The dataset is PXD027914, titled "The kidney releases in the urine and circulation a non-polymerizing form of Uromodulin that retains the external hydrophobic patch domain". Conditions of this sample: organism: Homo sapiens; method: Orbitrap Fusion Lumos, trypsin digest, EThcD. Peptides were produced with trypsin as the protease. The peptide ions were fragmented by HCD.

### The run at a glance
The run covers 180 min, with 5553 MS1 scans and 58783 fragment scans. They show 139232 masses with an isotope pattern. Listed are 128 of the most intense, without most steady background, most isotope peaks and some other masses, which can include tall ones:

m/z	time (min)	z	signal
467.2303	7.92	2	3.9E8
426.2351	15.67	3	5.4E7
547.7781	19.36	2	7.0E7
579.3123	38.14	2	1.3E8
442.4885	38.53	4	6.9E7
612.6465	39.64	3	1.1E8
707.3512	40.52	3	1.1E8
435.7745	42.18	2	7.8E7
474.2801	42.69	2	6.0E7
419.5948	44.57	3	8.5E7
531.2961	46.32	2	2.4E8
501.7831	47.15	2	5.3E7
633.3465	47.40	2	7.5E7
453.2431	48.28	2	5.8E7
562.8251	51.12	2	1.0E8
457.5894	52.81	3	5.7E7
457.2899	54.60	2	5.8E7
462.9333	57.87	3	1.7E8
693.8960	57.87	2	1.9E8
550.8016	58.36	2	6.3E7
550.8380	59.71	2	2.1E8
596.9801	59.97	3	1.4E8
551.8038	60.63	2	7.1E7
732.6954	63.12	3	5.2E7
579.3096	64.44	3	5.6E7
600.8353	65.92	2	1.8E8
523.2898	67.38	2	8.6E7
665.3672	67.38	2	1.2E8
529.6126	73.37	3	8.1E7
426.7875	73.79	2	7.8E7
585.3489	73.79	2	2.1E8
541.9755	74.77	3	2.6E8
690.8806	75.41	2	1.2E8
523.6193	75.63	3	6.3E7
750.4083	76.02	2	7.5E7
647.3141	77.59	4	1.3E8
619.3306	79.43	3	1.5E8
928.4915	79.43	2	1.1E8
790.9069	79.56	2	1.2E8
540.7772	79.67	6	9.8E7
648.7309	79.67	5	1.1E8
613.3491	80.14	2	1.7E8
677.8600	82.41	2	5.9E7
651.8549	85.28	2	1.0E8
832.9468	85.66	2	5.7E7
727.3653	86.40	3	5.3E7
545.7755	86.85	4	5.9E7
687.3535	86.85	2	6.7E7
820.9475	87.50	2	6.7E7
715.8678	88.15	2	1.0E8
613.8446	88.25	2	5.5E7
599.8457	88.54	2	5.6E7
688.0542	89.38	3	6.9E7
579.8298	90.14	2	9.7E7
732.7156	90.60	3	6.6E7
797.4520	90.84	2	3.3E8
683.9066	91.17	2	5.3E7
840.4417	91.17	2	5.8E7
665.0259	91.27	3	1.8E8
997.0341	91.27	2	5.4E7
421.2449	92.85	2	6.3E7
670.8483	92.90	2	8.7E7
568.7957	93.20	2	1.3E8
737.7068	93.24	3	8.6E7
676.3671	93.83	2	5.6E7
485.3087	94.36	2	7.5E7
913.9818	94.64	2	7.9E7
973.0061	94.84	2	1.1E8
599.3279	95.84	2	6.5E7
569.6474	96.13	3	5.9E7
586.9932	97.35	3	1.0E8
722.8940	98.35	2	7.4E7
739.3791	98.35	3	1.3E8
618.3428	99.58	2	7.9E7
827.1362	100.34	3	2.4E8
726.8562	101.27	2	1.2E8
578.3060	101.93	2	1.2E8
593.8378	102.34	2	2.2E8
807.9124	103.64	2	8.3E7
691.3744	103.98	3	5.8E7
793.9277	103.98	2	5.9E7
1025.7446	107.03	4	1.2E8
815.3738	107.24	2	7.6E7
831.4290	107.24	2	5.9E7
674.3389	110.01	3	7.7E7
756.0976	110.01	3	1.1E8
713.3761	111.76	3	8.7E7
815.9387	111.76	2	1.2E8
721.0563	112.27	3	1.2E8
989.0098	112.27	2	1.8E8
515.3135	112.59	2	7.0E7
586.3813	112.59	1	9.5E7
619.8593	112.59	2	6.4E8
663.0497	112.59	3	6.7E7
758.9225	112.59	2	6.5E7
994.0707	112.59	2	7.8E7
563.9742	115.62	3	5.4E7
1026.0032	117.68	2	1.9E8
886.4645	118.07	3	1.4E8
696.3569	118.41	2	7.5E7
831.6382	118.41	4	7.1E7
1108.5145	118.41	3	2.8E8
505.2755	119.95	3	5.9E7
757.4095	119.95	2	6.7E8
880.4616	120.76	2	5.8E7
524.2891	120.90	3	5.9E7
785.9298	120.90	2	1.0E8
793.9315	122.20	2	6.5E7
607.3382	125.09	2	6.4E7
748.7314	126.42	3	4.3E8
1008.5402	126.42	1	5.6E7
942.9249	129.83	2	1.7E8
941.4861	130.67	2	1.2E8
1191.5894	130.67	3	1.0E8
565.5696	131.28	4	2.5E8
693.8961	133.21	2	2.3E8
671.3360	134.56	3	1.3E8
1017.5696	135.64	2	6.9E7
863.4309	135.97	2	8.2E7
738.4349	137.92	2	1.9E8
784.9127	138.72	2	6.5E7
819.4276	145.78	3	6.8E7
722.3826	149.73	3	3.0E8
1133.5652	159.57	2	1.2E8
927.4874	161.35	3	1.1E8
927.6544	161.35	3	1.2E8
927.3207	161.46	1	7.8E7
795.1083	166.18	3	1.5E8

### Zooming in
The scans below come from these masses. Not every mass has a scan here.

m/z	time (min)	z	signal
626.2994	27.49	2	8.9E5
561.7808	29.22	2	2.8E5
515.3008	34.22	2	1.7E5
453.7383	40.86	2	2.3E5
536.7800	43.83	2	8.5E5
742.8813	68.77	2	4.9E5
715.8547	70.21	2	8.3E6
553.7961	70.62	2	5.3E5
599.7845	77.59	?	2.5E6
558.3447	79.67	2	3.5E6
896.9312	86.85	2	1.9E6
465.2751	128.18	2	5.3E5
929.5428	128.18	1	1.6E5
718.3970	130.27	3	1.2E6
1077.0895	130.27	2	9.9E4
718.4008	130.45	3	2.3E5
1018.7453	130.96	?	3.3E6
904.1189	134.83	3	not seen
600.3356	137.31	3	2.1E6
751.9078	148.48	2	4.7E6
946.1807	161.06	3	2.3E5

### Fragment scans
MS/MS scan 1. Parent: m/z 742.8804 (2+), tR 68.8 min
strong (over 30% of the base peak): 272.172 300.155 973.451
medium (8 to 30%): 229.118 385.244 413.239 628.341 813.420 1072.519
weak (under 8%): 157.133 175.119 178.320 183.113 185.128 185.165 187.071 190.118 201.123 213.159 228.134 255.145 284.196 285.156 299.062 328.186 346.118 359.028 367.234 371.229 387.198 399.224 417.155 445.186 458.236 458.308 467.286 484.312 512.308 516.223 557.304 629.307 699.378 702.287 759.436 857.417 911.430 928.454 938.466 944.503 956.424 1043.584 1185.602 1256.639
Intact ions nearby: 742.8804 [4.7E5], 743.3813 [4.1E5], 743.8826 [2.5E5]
Peptide call: LDALVC[Carbamidomethyl]NAAVADPR [confident]
What each peak is:
157.133  internal AL-CO
175.119  y1
185.128  internal AL
185.165  internal LV-CO
187.071  internal DA
201.123  a2
213.159  internal LV
229.118  b2
255.145  y2-NH3
272.172  y2
284.196  internal ALV
300.155  b3
346.118  internal C[Carbamidomethyl]NA
385.244  a4
387.198  y3
399.224  internal DALV
413.239  b4
417.155  internal C[Carbamidomethyl]NAA
445.186  internal VC[Carbamidomethyl]NA
458.236  y4
484.312  a5
512.308  b5
557.304  y5
628.341  y6
699.378  y7
813.420  y8
857.417  b8
911.430  b9-NH3
928.454  b9
956.424  y9-NH3
973.451  y9
1072.519  y10
1185.602  y11
1256.639  y12

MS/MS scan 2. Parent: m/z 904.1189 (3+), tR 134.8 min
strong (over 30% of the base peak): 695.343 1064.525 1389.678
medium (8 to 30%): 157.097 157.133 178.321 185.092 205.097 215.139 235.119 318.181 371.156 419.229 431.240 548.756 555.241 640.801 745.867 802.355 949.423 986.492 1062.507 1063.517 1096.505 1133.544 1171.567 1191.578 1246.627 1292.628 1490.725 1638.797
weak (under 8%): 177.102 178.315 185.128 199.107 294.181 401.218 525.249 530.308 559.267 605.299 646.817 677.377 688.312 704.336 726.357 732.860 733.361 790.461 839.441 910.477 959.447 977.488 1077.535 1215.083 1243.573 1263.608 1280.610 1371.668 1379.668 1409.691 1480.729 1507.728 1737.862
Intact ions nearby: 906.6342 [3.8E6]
Peptide call: IAPSPTGDPHVGTAYIALFNYC[Carbamidomethyl]FAK [confident]
What each peak is:
157.133  a2
185.128  b2
371.156  internal PTGD
419.229  internal AYIA
525.249  y4
555.241  internal PSPTGD
688.312  y5
732.860  b15^2
733.361  b15^2 M+1
802.355  y6
949.423  y7
977.488  y17-H2O^2
986.492  y17^2
1062.507  y8
1063.517  y19-H2O^2
1133.544  y9
1171.567  y21^2
1215.083  y22^2
1246.627  y10
1263.608  y23^2
1409.691  y11
1480.729  y12
1638.797  y14
1737.862  y15

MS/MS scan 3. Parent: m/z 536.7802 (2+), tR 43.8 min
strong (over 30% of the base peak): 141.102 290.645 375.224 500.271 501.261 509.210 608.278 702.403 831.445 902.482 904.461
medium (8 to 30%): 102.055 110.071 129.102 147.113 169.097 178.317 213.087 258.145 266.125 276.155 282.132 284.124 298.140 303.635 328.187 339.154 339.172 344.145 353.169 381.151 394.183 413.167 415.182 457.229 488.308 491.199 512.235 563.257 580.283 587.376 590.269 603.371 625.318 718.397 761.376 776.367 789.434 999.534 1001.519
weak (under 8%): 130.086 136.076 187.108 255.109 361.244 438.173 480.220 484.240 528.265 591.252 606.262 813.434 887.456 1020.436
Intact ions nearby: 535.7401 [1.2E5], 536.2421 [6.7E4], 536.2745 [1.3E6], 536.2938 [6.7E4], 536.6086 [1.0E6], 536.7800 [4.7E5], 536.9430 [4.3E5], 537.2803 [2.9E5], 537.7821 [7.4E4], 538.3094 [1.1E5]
Peptide call: APDADIETLK [confident]
What each peak is:
102.055  imm(E)
129.102  y1-H2O
130.086  y1-NH3
141.102  a2
147.113  y1
169.097  b2
284.124  b3
361.244  y3
415.182  internal DADI
501.261  y9^2
512.235  internal PDADI
528.265  precursor-NH3^2
603.371  y5
718.397  y6
789.434  y7
904.461  y8
1001.519  y9

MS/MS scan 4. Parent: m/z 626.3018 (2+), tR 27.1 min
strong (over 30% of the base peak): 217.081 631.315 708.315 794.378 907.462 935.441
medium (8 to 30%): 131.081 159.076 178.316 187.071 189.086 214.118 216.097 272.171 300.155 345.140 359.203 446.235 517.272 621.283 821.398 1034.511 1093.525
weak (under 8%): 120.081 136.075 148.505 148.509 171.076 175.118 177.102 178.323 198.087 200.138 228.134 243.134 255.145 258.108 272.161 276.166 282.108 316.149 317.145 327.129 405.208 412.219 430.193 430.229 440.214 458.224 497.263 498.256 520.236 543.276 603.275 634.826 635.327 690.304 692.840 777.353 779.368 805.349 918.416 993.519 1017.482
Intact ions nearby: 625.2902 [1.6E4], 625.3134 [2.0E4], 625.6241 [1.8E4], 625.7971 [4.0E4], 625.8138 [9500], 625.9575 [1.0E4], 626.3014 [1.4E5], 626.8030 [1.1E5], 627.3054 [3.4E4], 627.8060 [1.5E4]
Peptide call: SAGELYNASSPR [confident]
What each peak is:
131.081  a2
136.075  imm(Y)
159.076  b2
175.118  y1
187.071  internal GE
198.087  b3-H2O
216.097  b3
243.134  internal EL
255.145  y2-NH3
258.108  internal AGE
272.171  y2
300.155  internal GEL
317.145  a4
327.129  b4-H2O
345.140  b4
359.203  y3
430.229  a5
440.214  b5-H2O
446.235  y4
458.224  b5
517.272  y5
603.275  b6-H2O
621.283  b6
631.315  y6
777.353  y7-NH3
794.378  y7
907.462  y8
1093.525  y10
Likely interfering peptide: SEVNLSTDETR (2+, m/z 625.80): b2 217.081, y2 276.166, b3 316.149, y3 405.208, b4 430.193, y4 520.236, b5 543.276, y6 708.315, y7 821.398, y8 935.441, y9 1034.511

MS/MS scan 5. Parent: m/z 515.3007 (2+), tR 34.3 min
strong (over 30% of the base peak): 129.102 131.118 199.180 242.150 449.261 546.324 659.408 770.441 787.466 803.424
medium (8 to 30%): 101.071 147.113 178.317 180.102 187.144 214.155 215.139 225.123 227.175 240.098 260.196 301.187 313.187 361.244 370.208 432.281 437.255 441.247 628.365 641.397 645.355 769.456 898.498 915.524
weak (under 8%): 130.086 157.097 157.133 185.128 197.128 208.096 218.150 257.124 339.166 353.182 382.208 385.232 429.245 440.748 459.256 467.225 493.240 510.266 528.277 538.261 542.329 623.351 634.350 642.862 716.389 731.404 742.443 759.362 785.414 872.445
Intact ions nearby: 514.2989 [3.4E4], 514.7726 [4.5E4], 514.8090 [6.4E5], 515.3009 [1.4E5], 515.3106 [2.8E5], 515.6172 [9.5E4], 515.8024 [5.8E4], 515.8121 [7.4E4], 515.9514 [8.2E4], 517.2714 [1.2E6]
Peptide call: LISASVGTPGK [confident]
What each peak is:
129.102  y1-H2O
130.086  y1-NH3
147.113  y1
199.180  a2
227.175  b2
301.187  y3
441.247  y5-H2O
459.256  y5
628.365  b7
645.355  y7
716.389  y8
785.414  y9-H2O
803.424  y9
898.498  y10-H2O

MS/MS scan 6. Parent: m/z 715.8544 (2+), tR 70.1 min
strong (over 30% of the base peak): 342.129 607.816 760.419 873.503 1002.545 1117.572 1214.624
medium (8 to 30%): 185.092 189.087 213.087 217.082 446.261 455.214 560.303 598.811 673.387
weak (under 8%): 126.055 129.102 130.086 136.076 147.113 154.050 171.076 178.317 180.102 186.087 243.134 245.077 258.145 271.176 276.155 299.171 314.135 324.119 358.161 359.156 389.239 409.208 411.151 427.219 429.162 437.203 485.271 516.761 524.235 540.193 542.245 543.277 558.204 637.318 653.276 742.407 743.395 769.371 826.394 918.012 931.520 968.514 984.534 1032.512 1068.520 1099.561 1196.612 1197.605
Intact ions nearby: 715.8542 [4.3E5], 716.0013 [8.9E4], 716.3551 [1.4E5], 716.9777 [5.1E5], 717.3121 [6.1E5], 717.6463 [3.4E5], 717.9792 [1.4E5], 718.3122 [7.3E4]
Peptide call: SEPDELSINGLEK [confident]
What each peak is:
129.102  y1-H2O
130.086  y1-NH3
147.113  y1
185.092  internal PD-CO
189.087  a2
213.087  internal PD
217.082  b2
243.134  internal EL
245.077  internal DE
258.145  y2-H2O
276.155  y2
314.135  b3
324.119  internal EPD-H2O
342.129  internal EPD
358.161  internal DEL
389.239  y3
411.151  b4-H2O
429.162  b4
446.261  y4
455.214  internal PDEL
540.193  b5-H2O
542.245  internal PDELS
543.277  y5-NH3
558.204  b5
560.303  y5
598.811  y11-H2O^2
607.816  y11^2
653.276  b6-H2O
673.387  y6
742.407  y7-H2O
743.395  y7-NH3
760.419  y7
873.503  y8
984.534  y9-H2O
1002.545  y9
1099.561  y10-H2O
1117.572  y10
1196.612  y11-H2O
1197.605  y11-NH3
1214.624  y11

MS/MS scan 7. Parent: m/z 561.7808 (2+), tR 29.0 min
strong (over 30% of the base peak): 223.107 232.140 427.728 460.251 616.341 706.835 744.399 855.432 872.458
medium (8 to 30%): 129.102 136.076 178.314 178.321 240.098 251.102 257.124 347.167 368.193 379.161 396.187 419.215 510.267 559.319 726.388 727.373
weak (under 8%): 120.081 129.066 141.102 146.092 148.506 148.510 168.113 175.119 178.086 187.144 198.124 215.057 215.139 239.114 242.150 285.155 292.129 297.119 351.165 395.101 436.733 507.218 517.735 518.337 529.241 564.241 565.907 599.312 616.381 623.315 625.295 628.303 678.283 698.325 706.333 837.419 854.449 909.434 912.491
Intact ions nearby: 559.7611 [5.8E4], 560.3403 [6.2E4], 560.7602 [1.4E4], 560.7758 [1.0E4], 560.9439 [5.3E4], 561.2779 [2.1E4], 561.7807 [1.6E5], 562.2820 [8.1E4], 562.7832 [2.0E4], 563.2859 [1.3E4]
Peptide call: SYQQGVLDGR [confident]
What each peak is:
136.076  imm(Y)
175.119  y1
223.107  a2
232.140  y2
251.102  b2
257.124  internal QQ
285.155  internal QGV
292.129  internal YQ
347.167  y3
351.165  a3
379.161  b3
427.728  y8-H2O^2
436.733  y8^2
460.251  y4
507.218  b4
559.319  y5
564.241  b5
599.312  y6-NH3
616.341  y6
726.388  y7-H2O
727.373  y7-NH3
744.399  y7
854.449  y8-H2O
855.432  y8-NH3
872.458  y8

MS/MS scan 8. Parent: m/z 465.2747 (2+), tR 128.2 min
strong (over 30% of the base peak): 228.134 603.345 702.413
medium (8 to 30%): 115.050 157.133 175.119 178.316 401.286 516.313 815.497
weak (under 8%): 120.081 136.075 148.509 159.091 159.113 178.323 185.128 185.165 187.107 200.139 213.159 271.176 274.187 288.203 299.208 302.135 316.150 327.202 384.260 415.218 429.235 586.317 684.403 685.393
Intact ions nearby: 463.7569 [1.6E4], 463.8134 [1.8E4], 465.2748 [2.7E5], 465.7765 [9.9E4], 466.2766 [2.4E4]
Peptide call: [Carbamyl]-ALVSDILR [probable]
What each peak is:
115.050  b1
159.113  internal VS-CO
175.119  y1
185.165  internal LV-CO
187.107  internal VS
200.139  a2
213.159  internal LV
228.134  b2
271.176  y2-NH3
288.203  y2
299.208  a3
302.135  internal VSD
316.150  internal SDI
327.202  b3
384.260  y3-NH3
401.286  y3
415.218  internal LVSD
429.235  internal SDIL
516.313  y4
586.317  y5-NH3
603.345  y5
684.403  y6-H2O
685.393  y6-NH3
702.413  y6
815.497  y7

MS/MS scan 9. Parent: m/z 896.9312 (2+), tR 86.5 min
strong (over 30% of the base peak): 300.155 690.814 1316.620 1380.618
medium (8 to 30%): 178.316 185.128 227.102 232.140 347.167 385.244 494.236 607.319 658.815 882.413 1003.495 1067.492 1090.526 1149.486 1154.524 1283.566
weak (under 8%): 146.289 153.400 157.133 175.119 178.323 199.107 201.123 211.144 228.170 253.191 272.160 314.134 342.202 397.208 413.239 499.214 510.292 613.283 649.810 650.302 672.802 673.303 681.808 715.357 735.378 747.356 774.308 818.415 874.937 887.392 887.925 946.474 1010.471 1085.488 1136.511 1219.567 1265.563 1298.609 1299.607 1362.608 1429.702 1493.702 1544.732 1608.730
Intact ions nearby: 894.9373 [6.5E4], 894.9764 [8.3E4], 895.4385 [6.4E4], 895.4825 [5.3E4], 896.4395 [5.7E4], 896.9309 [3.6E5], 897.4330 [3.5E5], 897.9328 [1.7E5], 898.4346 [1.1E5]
Peptide call: LADLPESGQM[Oxidation]QLFDGR [confident]
What each peak is:
157.133  a2
175.119  y1
185.128  b2
199.107  internal PE-CO
211.144  internal LP
227.102  internal PE
232.140  y2
272.160  a3
300.155  b3
314.134  internal PES
347.167  y3
385.244  a4
397.208  internal ADLP
413.239  b4
494.236  y4
499.214  internal PESGQ
510.292  b5
607.319  y5
658.815  y12-CH4SO^2
681.808  y12-H2O^2
690.814  y12^2
715.357  y13-CH4SO^2
735.378  y6
747.356  y13^2
818.415  y7-CH4SO
882.413  y7
887.925  precursor-H2O^2
946.474  y8-CH4SO
1003.495  y9-CH4SO
1010.471  y8
1067.492  y9
1090.526  y10-CH4SO
1136.511  y10-H2O
1154.524  y10
1219.567  y11-CH4SO
1265.563  y11-H2O
1283.566  y11
1316.620  y12-CH4SO
1362.608  y12-H2O
1380.618  y12
1429.702  y13-CH4SO
1493.702  y13
1544.732  y14-CH4SO
1608.730  y14

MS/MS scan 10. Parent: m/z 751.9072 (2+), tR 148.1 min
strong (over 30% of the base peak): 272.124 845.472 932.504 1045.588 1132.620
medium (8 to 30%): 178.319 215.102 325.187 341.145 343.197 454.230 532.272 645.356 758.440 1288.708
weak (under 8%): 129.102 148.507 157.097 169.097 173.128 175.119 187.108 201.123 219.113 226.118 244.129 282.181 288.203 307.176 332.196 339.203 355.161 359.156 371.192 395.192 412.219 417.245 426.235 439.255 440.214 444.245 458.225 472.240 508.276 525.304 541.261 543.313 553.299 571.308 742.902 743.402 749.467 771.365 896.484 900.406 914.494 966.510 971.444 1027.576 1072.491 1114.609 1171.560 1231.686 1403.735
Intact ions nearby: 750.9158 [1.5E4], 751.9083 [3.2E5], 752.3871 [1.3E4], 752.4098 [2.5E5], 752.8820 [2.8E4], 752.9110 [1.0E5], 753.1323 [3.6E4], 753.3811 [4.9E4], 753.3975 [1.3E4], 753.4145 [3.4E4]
Peptide call: VDGVSLSSLLDEIR [confident]
What each peak is:
129.102  internal GV-CO
157.097  internal GV
173.128  internal SL-CO
175.119  y1
187.108  a2
201.123  internal SL
215.102  b2
244.129  a3
272.124  b3
288.203  y2
343.197  a4
359.156  internal DGVS
371.192  b4
417.245  y3
440.214  b5-H2O
458.225  b5
532.272  y4
543.313  a6
553.299  b6-H2O
571.308  b6
645.356  y5
742.902  precursor-H2O^2
743.402  precursor-H2O^2 M+1
758.440  y6
845.472  y7
914.494  y8-H2O
932.504  y8
1027.576  y9-H2O
1045.588  y9
1114.609  y10-H2O
1132.620  y10
1231.686  y11
1288.708  y12
1403.735  y13

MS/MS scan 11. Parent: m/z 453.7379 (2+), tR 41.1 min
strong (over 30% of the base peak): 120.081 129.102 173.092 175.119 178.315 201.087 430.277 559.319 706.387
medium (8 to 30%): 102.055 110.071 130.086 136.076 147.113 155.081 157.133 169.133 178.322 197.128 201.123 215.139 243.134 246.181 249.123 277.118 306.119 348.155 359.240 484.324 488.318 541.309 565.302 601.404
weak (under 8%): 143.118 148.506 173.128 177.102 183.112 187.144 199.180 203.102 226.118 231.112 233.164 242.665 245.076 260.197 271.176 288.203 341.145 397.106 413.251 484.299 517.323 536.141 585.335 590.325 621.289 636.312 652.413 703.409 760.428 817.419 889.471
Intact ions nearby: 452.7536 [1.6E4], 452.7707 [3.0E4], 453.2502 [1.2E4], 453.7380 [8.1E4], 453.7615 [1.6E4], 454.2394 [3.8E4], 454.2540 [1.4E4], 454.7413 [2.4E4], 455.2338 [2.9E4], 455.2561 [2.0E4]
Peptide call: AEFEAALR [confident]
What each peak is:
102.055  imm(E)
120.081  imm(F)
173.092  a2
175.119  y1
201.087  b2
249.123  internal EF-CO
271.176  y2-NH3
277.118  internal EF
288.203  y2
348.155  b3
359.240  y3
413.251  y4-NH3
430.277  y4
541.309  y5-H2O
559.319  y5
706.387  y6
817.419  y7-H2O

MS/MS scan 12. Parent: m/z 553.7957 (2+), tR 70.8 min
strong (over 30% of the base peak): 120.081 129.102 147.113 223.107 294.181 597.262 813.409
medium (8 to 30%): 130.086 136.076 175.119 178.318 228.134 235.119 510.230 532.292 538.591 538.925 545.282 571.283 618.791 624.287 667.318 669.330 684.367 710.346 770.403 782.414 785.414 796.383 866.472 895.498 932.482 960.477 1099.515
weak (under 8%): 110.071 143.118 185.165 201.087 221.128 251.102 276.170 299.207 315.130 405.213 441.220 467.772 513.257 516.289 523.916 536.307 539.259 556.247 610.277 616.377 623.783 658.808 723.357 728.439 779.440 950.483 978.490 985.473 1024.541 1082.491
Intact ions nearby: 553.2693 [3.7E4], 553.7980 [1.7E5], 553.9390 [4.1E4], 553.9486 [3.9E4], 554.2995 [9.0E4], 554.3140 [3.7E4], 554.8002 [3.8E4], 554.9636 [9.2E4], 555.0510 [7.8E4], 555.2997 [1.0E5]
Peptide call: [Carbamyl]-ERLELEFK [possible]
What each peak is:
120.081  imm(F)
129.102  y1-H2O
130.086  y1-NH3
147.113  y1
276.170  y2-H2O
294.181  y2
405.213  y3-H2O
467.772  y7^2
536.307  y4
545.282  precursor-NH3^2
571.283  b4
684.367  b5
785.414  a6
796.383  b6-NH3
813.409  b6
932.482  a7
960.477  b7

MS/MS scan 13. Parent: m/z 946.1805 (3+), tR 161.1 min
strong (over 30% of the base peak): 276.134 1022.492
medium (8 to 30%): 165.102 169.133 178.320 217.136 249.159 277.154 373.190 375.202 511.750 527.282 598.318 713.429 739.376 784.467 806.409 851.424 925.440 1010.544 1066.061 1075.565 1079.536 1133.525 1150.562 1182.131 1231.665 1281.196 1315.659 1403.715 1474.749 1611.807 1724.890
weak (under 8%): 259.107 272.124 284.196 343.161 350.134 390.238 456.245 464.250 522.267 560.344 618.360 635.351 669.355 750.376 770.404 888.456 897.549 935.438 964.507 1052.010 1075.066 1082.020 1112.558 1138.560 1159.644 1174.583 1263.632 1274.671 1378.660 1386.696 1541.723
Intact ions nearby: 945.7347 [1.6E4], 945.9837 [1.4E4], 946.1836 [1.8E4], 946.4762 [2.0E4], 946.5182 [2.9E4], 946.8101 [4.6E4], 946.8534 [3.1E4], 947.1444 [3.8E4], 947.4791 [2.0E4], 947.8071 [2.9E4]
Peptide call: FQVVTLEPVVLHAEDFDLAPGVATLR [confident]
What each peak is:
259.107  b2-NH3
276.134  b2
375.202  b3
713.429  y7
784.467  y8
806.409  y15^2
897.549  y9
1010.544  y19^2
1066.061  y20-H2O^2
1075.066  y20^2
1075.565  y20^2 M+1
1159.644  y11
1182.131  y22^2
1231.665  y23^2
1274.671  y12
1281.196  y24^2
1386.696  y13-NH3
1403.715  y13
1474.749  y14
1611.807  y15
1724.890  y16
Likely interfering peptide: AEAALAAALDSAGLAYDLQPGEGAFYGPK (3+, m/z 946.47): b3 272.124, b4 343.161, b5 456.245, y4 464.250, b6 527.282, b7 598.318, b8 669.355, y7 739.376, y9 925.440, y10 1022.492, b13 1112.558, y12 1263.632, y13 1378.660, y14 1541.723

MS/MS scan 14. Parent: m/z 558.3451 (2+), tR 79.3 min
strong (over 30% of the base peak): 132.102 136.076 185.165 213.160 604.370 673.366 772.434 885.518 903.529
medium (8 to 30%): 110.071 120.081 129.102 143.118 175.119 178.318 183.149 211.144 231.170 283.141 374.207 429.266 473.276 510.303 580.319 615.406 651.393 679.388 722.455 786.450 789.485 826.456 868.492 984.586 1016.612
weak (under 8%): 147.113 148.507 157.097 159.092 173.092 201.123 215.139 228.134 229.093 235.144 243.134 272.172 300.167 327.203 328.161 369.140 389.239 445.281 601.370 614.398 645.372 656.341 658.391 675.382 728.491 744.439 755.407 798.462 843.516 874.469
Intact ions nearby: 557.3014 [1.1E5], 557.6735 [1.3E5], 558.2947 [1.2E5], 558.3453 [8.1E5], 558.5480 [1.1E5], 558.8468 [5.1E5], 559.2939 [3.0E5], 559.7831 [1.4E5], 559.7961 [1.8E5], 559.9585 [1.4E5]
Peptide call: VLNGKPLYVI [confident]
What each peak is:
132.102  y1
136.076  imm(Y)
183.149  internal PL-CO
185.165  a2
211.144  internal PL
213.160  b2
228.134  internal LN
231.170  y2
300.167  internal NGK
327.203  b3
374.207  internal PLY
473.276  internal PLYV
604.370  y5
722.455  b7
789.485  y7
868.492  b8-NH3
885.518  b8
903.529  y8
984.586  b9
1016.612  y9

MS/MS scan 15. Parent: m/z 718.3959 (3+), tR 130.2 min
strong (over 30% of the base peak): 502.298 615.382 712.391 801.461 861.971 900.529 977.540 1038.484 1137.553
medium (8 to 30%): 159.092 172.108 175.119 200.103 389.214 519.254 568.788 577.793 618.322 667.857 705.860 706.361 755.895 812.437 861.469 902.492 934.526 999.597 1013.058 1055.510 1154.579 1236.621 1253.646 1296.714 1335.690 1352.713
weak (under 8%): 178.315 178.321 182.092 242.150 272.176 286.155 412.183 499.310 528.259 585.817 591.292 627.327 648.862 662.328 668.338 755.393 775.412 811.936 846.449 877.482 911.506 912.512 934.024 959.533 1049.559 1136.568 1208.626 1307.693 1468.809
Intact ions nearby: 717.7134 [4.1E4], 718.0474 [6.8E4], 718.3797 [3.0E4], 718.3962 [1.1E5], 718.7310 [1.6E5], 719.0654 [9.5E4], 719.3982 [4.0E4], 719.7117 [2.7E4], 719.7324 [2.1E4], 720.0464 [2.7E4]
Peptide call: QASLERPSGEVVVWLLVDR [confident]
What each peak is:
159.092  imm(W)
172.108  a2
175.119  y1
182.092  b2-H2O
200.103  b2
286.155  internal VW
389.214  y3
502.298  y4
519.254  b10-H2O^2
528.259  b10^2
568.788  b11-H2O^2
577.793  b11^2
615.382  y5
618.322  b12-H2O^2
627.327  b12^2
667.857  b13-H2O^2
668.338  b6-NH3
712.391  precursor-H2O^3
801.461  y6
877.482  y15^2
900.529  y7
934.024  y16^2
934.526  y16^2 M+1
977.540  y17^2
999.597  y8
1013.058  y18^2
1038.484  b10-NH3
1055.510  b10
1136.568  b11-H2O
1137.553  b11-NH3
1154.579  b11
1236.621  b12-NH3
1253.646  b12
1335.690  b13-NH3
1352.713  b13
1468.809  y13

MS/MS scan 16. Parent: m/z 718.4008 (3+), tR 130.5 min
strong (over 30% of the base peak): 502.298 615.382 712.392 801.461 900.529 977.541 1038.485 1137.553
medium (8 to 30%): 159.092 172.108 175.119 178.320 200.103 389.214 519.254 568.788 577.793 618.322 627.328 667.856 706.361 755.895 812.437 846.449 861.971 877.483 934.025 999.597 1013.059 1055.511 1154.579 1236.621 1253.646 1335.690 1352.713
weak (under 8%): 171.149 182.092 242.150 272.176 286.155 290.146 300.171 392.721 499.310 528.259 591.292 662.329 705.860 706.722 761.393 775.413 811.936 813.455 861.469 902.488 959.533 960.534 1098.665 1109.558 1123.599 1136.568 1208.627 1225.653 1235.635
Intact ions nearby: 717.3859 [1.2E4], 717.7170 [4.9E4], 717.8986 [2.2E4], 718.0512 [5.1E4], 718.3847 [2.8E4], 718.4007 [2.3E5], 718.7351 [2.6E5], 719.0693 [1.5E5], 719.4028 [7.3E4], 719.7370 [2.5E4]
Same precursor as scan 15 and at about the same time. Recurring here: scan 15's y5, y6, y7, y8, y15^2, y16^2, y17^2 and y18^2.
Peptide call: QASLERPSGEVVVWLLVDR [probable]
What each peak is:
159.092  imm(W)
172.108  a2
175.119  y1
182.092  b2-H2O
200.103  b2
272.176  internal WL-CO
286.155  internal VW
290.146  y2
300.171  internal WL
389.214  y3
392.721  y6-NH3^2
502.298  y4
519.254  b10-H2O^2
528.259  b10^2
568.788  b11-H2O^2
577.793  b11^2
615.382  y5
618.322  b12-H2O^2
627.328  b12^2
667.856  b13-H2O^2
712.392  precursor-H2O^3
761.393  b14-NH3^2
801.461  y6
877.483  y15^2
900.529  y7
934.025  y16^2
977.541  y17^2
999.597  y8
1013.059  y18^2
1038.485  b10-NH3
1055.511  b10
1098.665  y9
1136.568  b11-H2O
1137.553  b11-NH3
1154.579  b11
1225.653  a12
1235.635  b12-H2O
1236.621  b12-NH3
1253.646  b12
1335.690  b13-NH3
1352.713  b13

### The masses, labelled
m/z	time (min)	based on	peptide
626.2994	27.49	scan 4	SAGELYNASSPR
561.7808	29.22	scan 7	SYQQGVLDGR
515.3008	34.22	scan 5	LISASVGTPGK
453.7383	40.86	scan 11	AEFEAALR
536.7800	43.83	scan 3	APDADIETLK
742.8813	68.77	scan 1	LDALVC[Carbamidomethyl]NAAVADPR
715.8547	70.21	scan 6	SEPDELSINGLEK
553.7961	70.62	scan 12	[Carbamyl]-ERLELEFK (uncertain)
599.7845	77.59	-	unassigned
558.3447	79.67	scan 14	VLNGKPLYVI
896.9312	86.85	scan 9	LADLPESGQM[Oxidation]QLFDGR
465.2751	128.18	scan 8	[Carbamyl]-ALVSDILR
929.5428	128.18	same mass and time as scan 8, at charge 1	[Carbamyl]-ALVSDILR
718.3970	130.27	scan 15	QASLERPSGEVVVWLLVDR
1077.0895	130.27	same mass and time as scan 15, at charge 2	QASLERPSGEVVVWLLVDR
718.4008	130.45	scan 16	QASLERPSGEVVVWLLVDR
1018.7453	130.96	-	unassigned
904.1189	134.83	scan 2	IAPSPTGDPHVGTAYIALFNYC[Carbamidomethyl]FAK
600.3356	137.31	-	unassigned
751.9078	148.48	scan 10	VDGVSLSSLLDEIR
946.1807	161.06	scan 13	FQVVTLEPVVLHAEDFDLAPGVATLR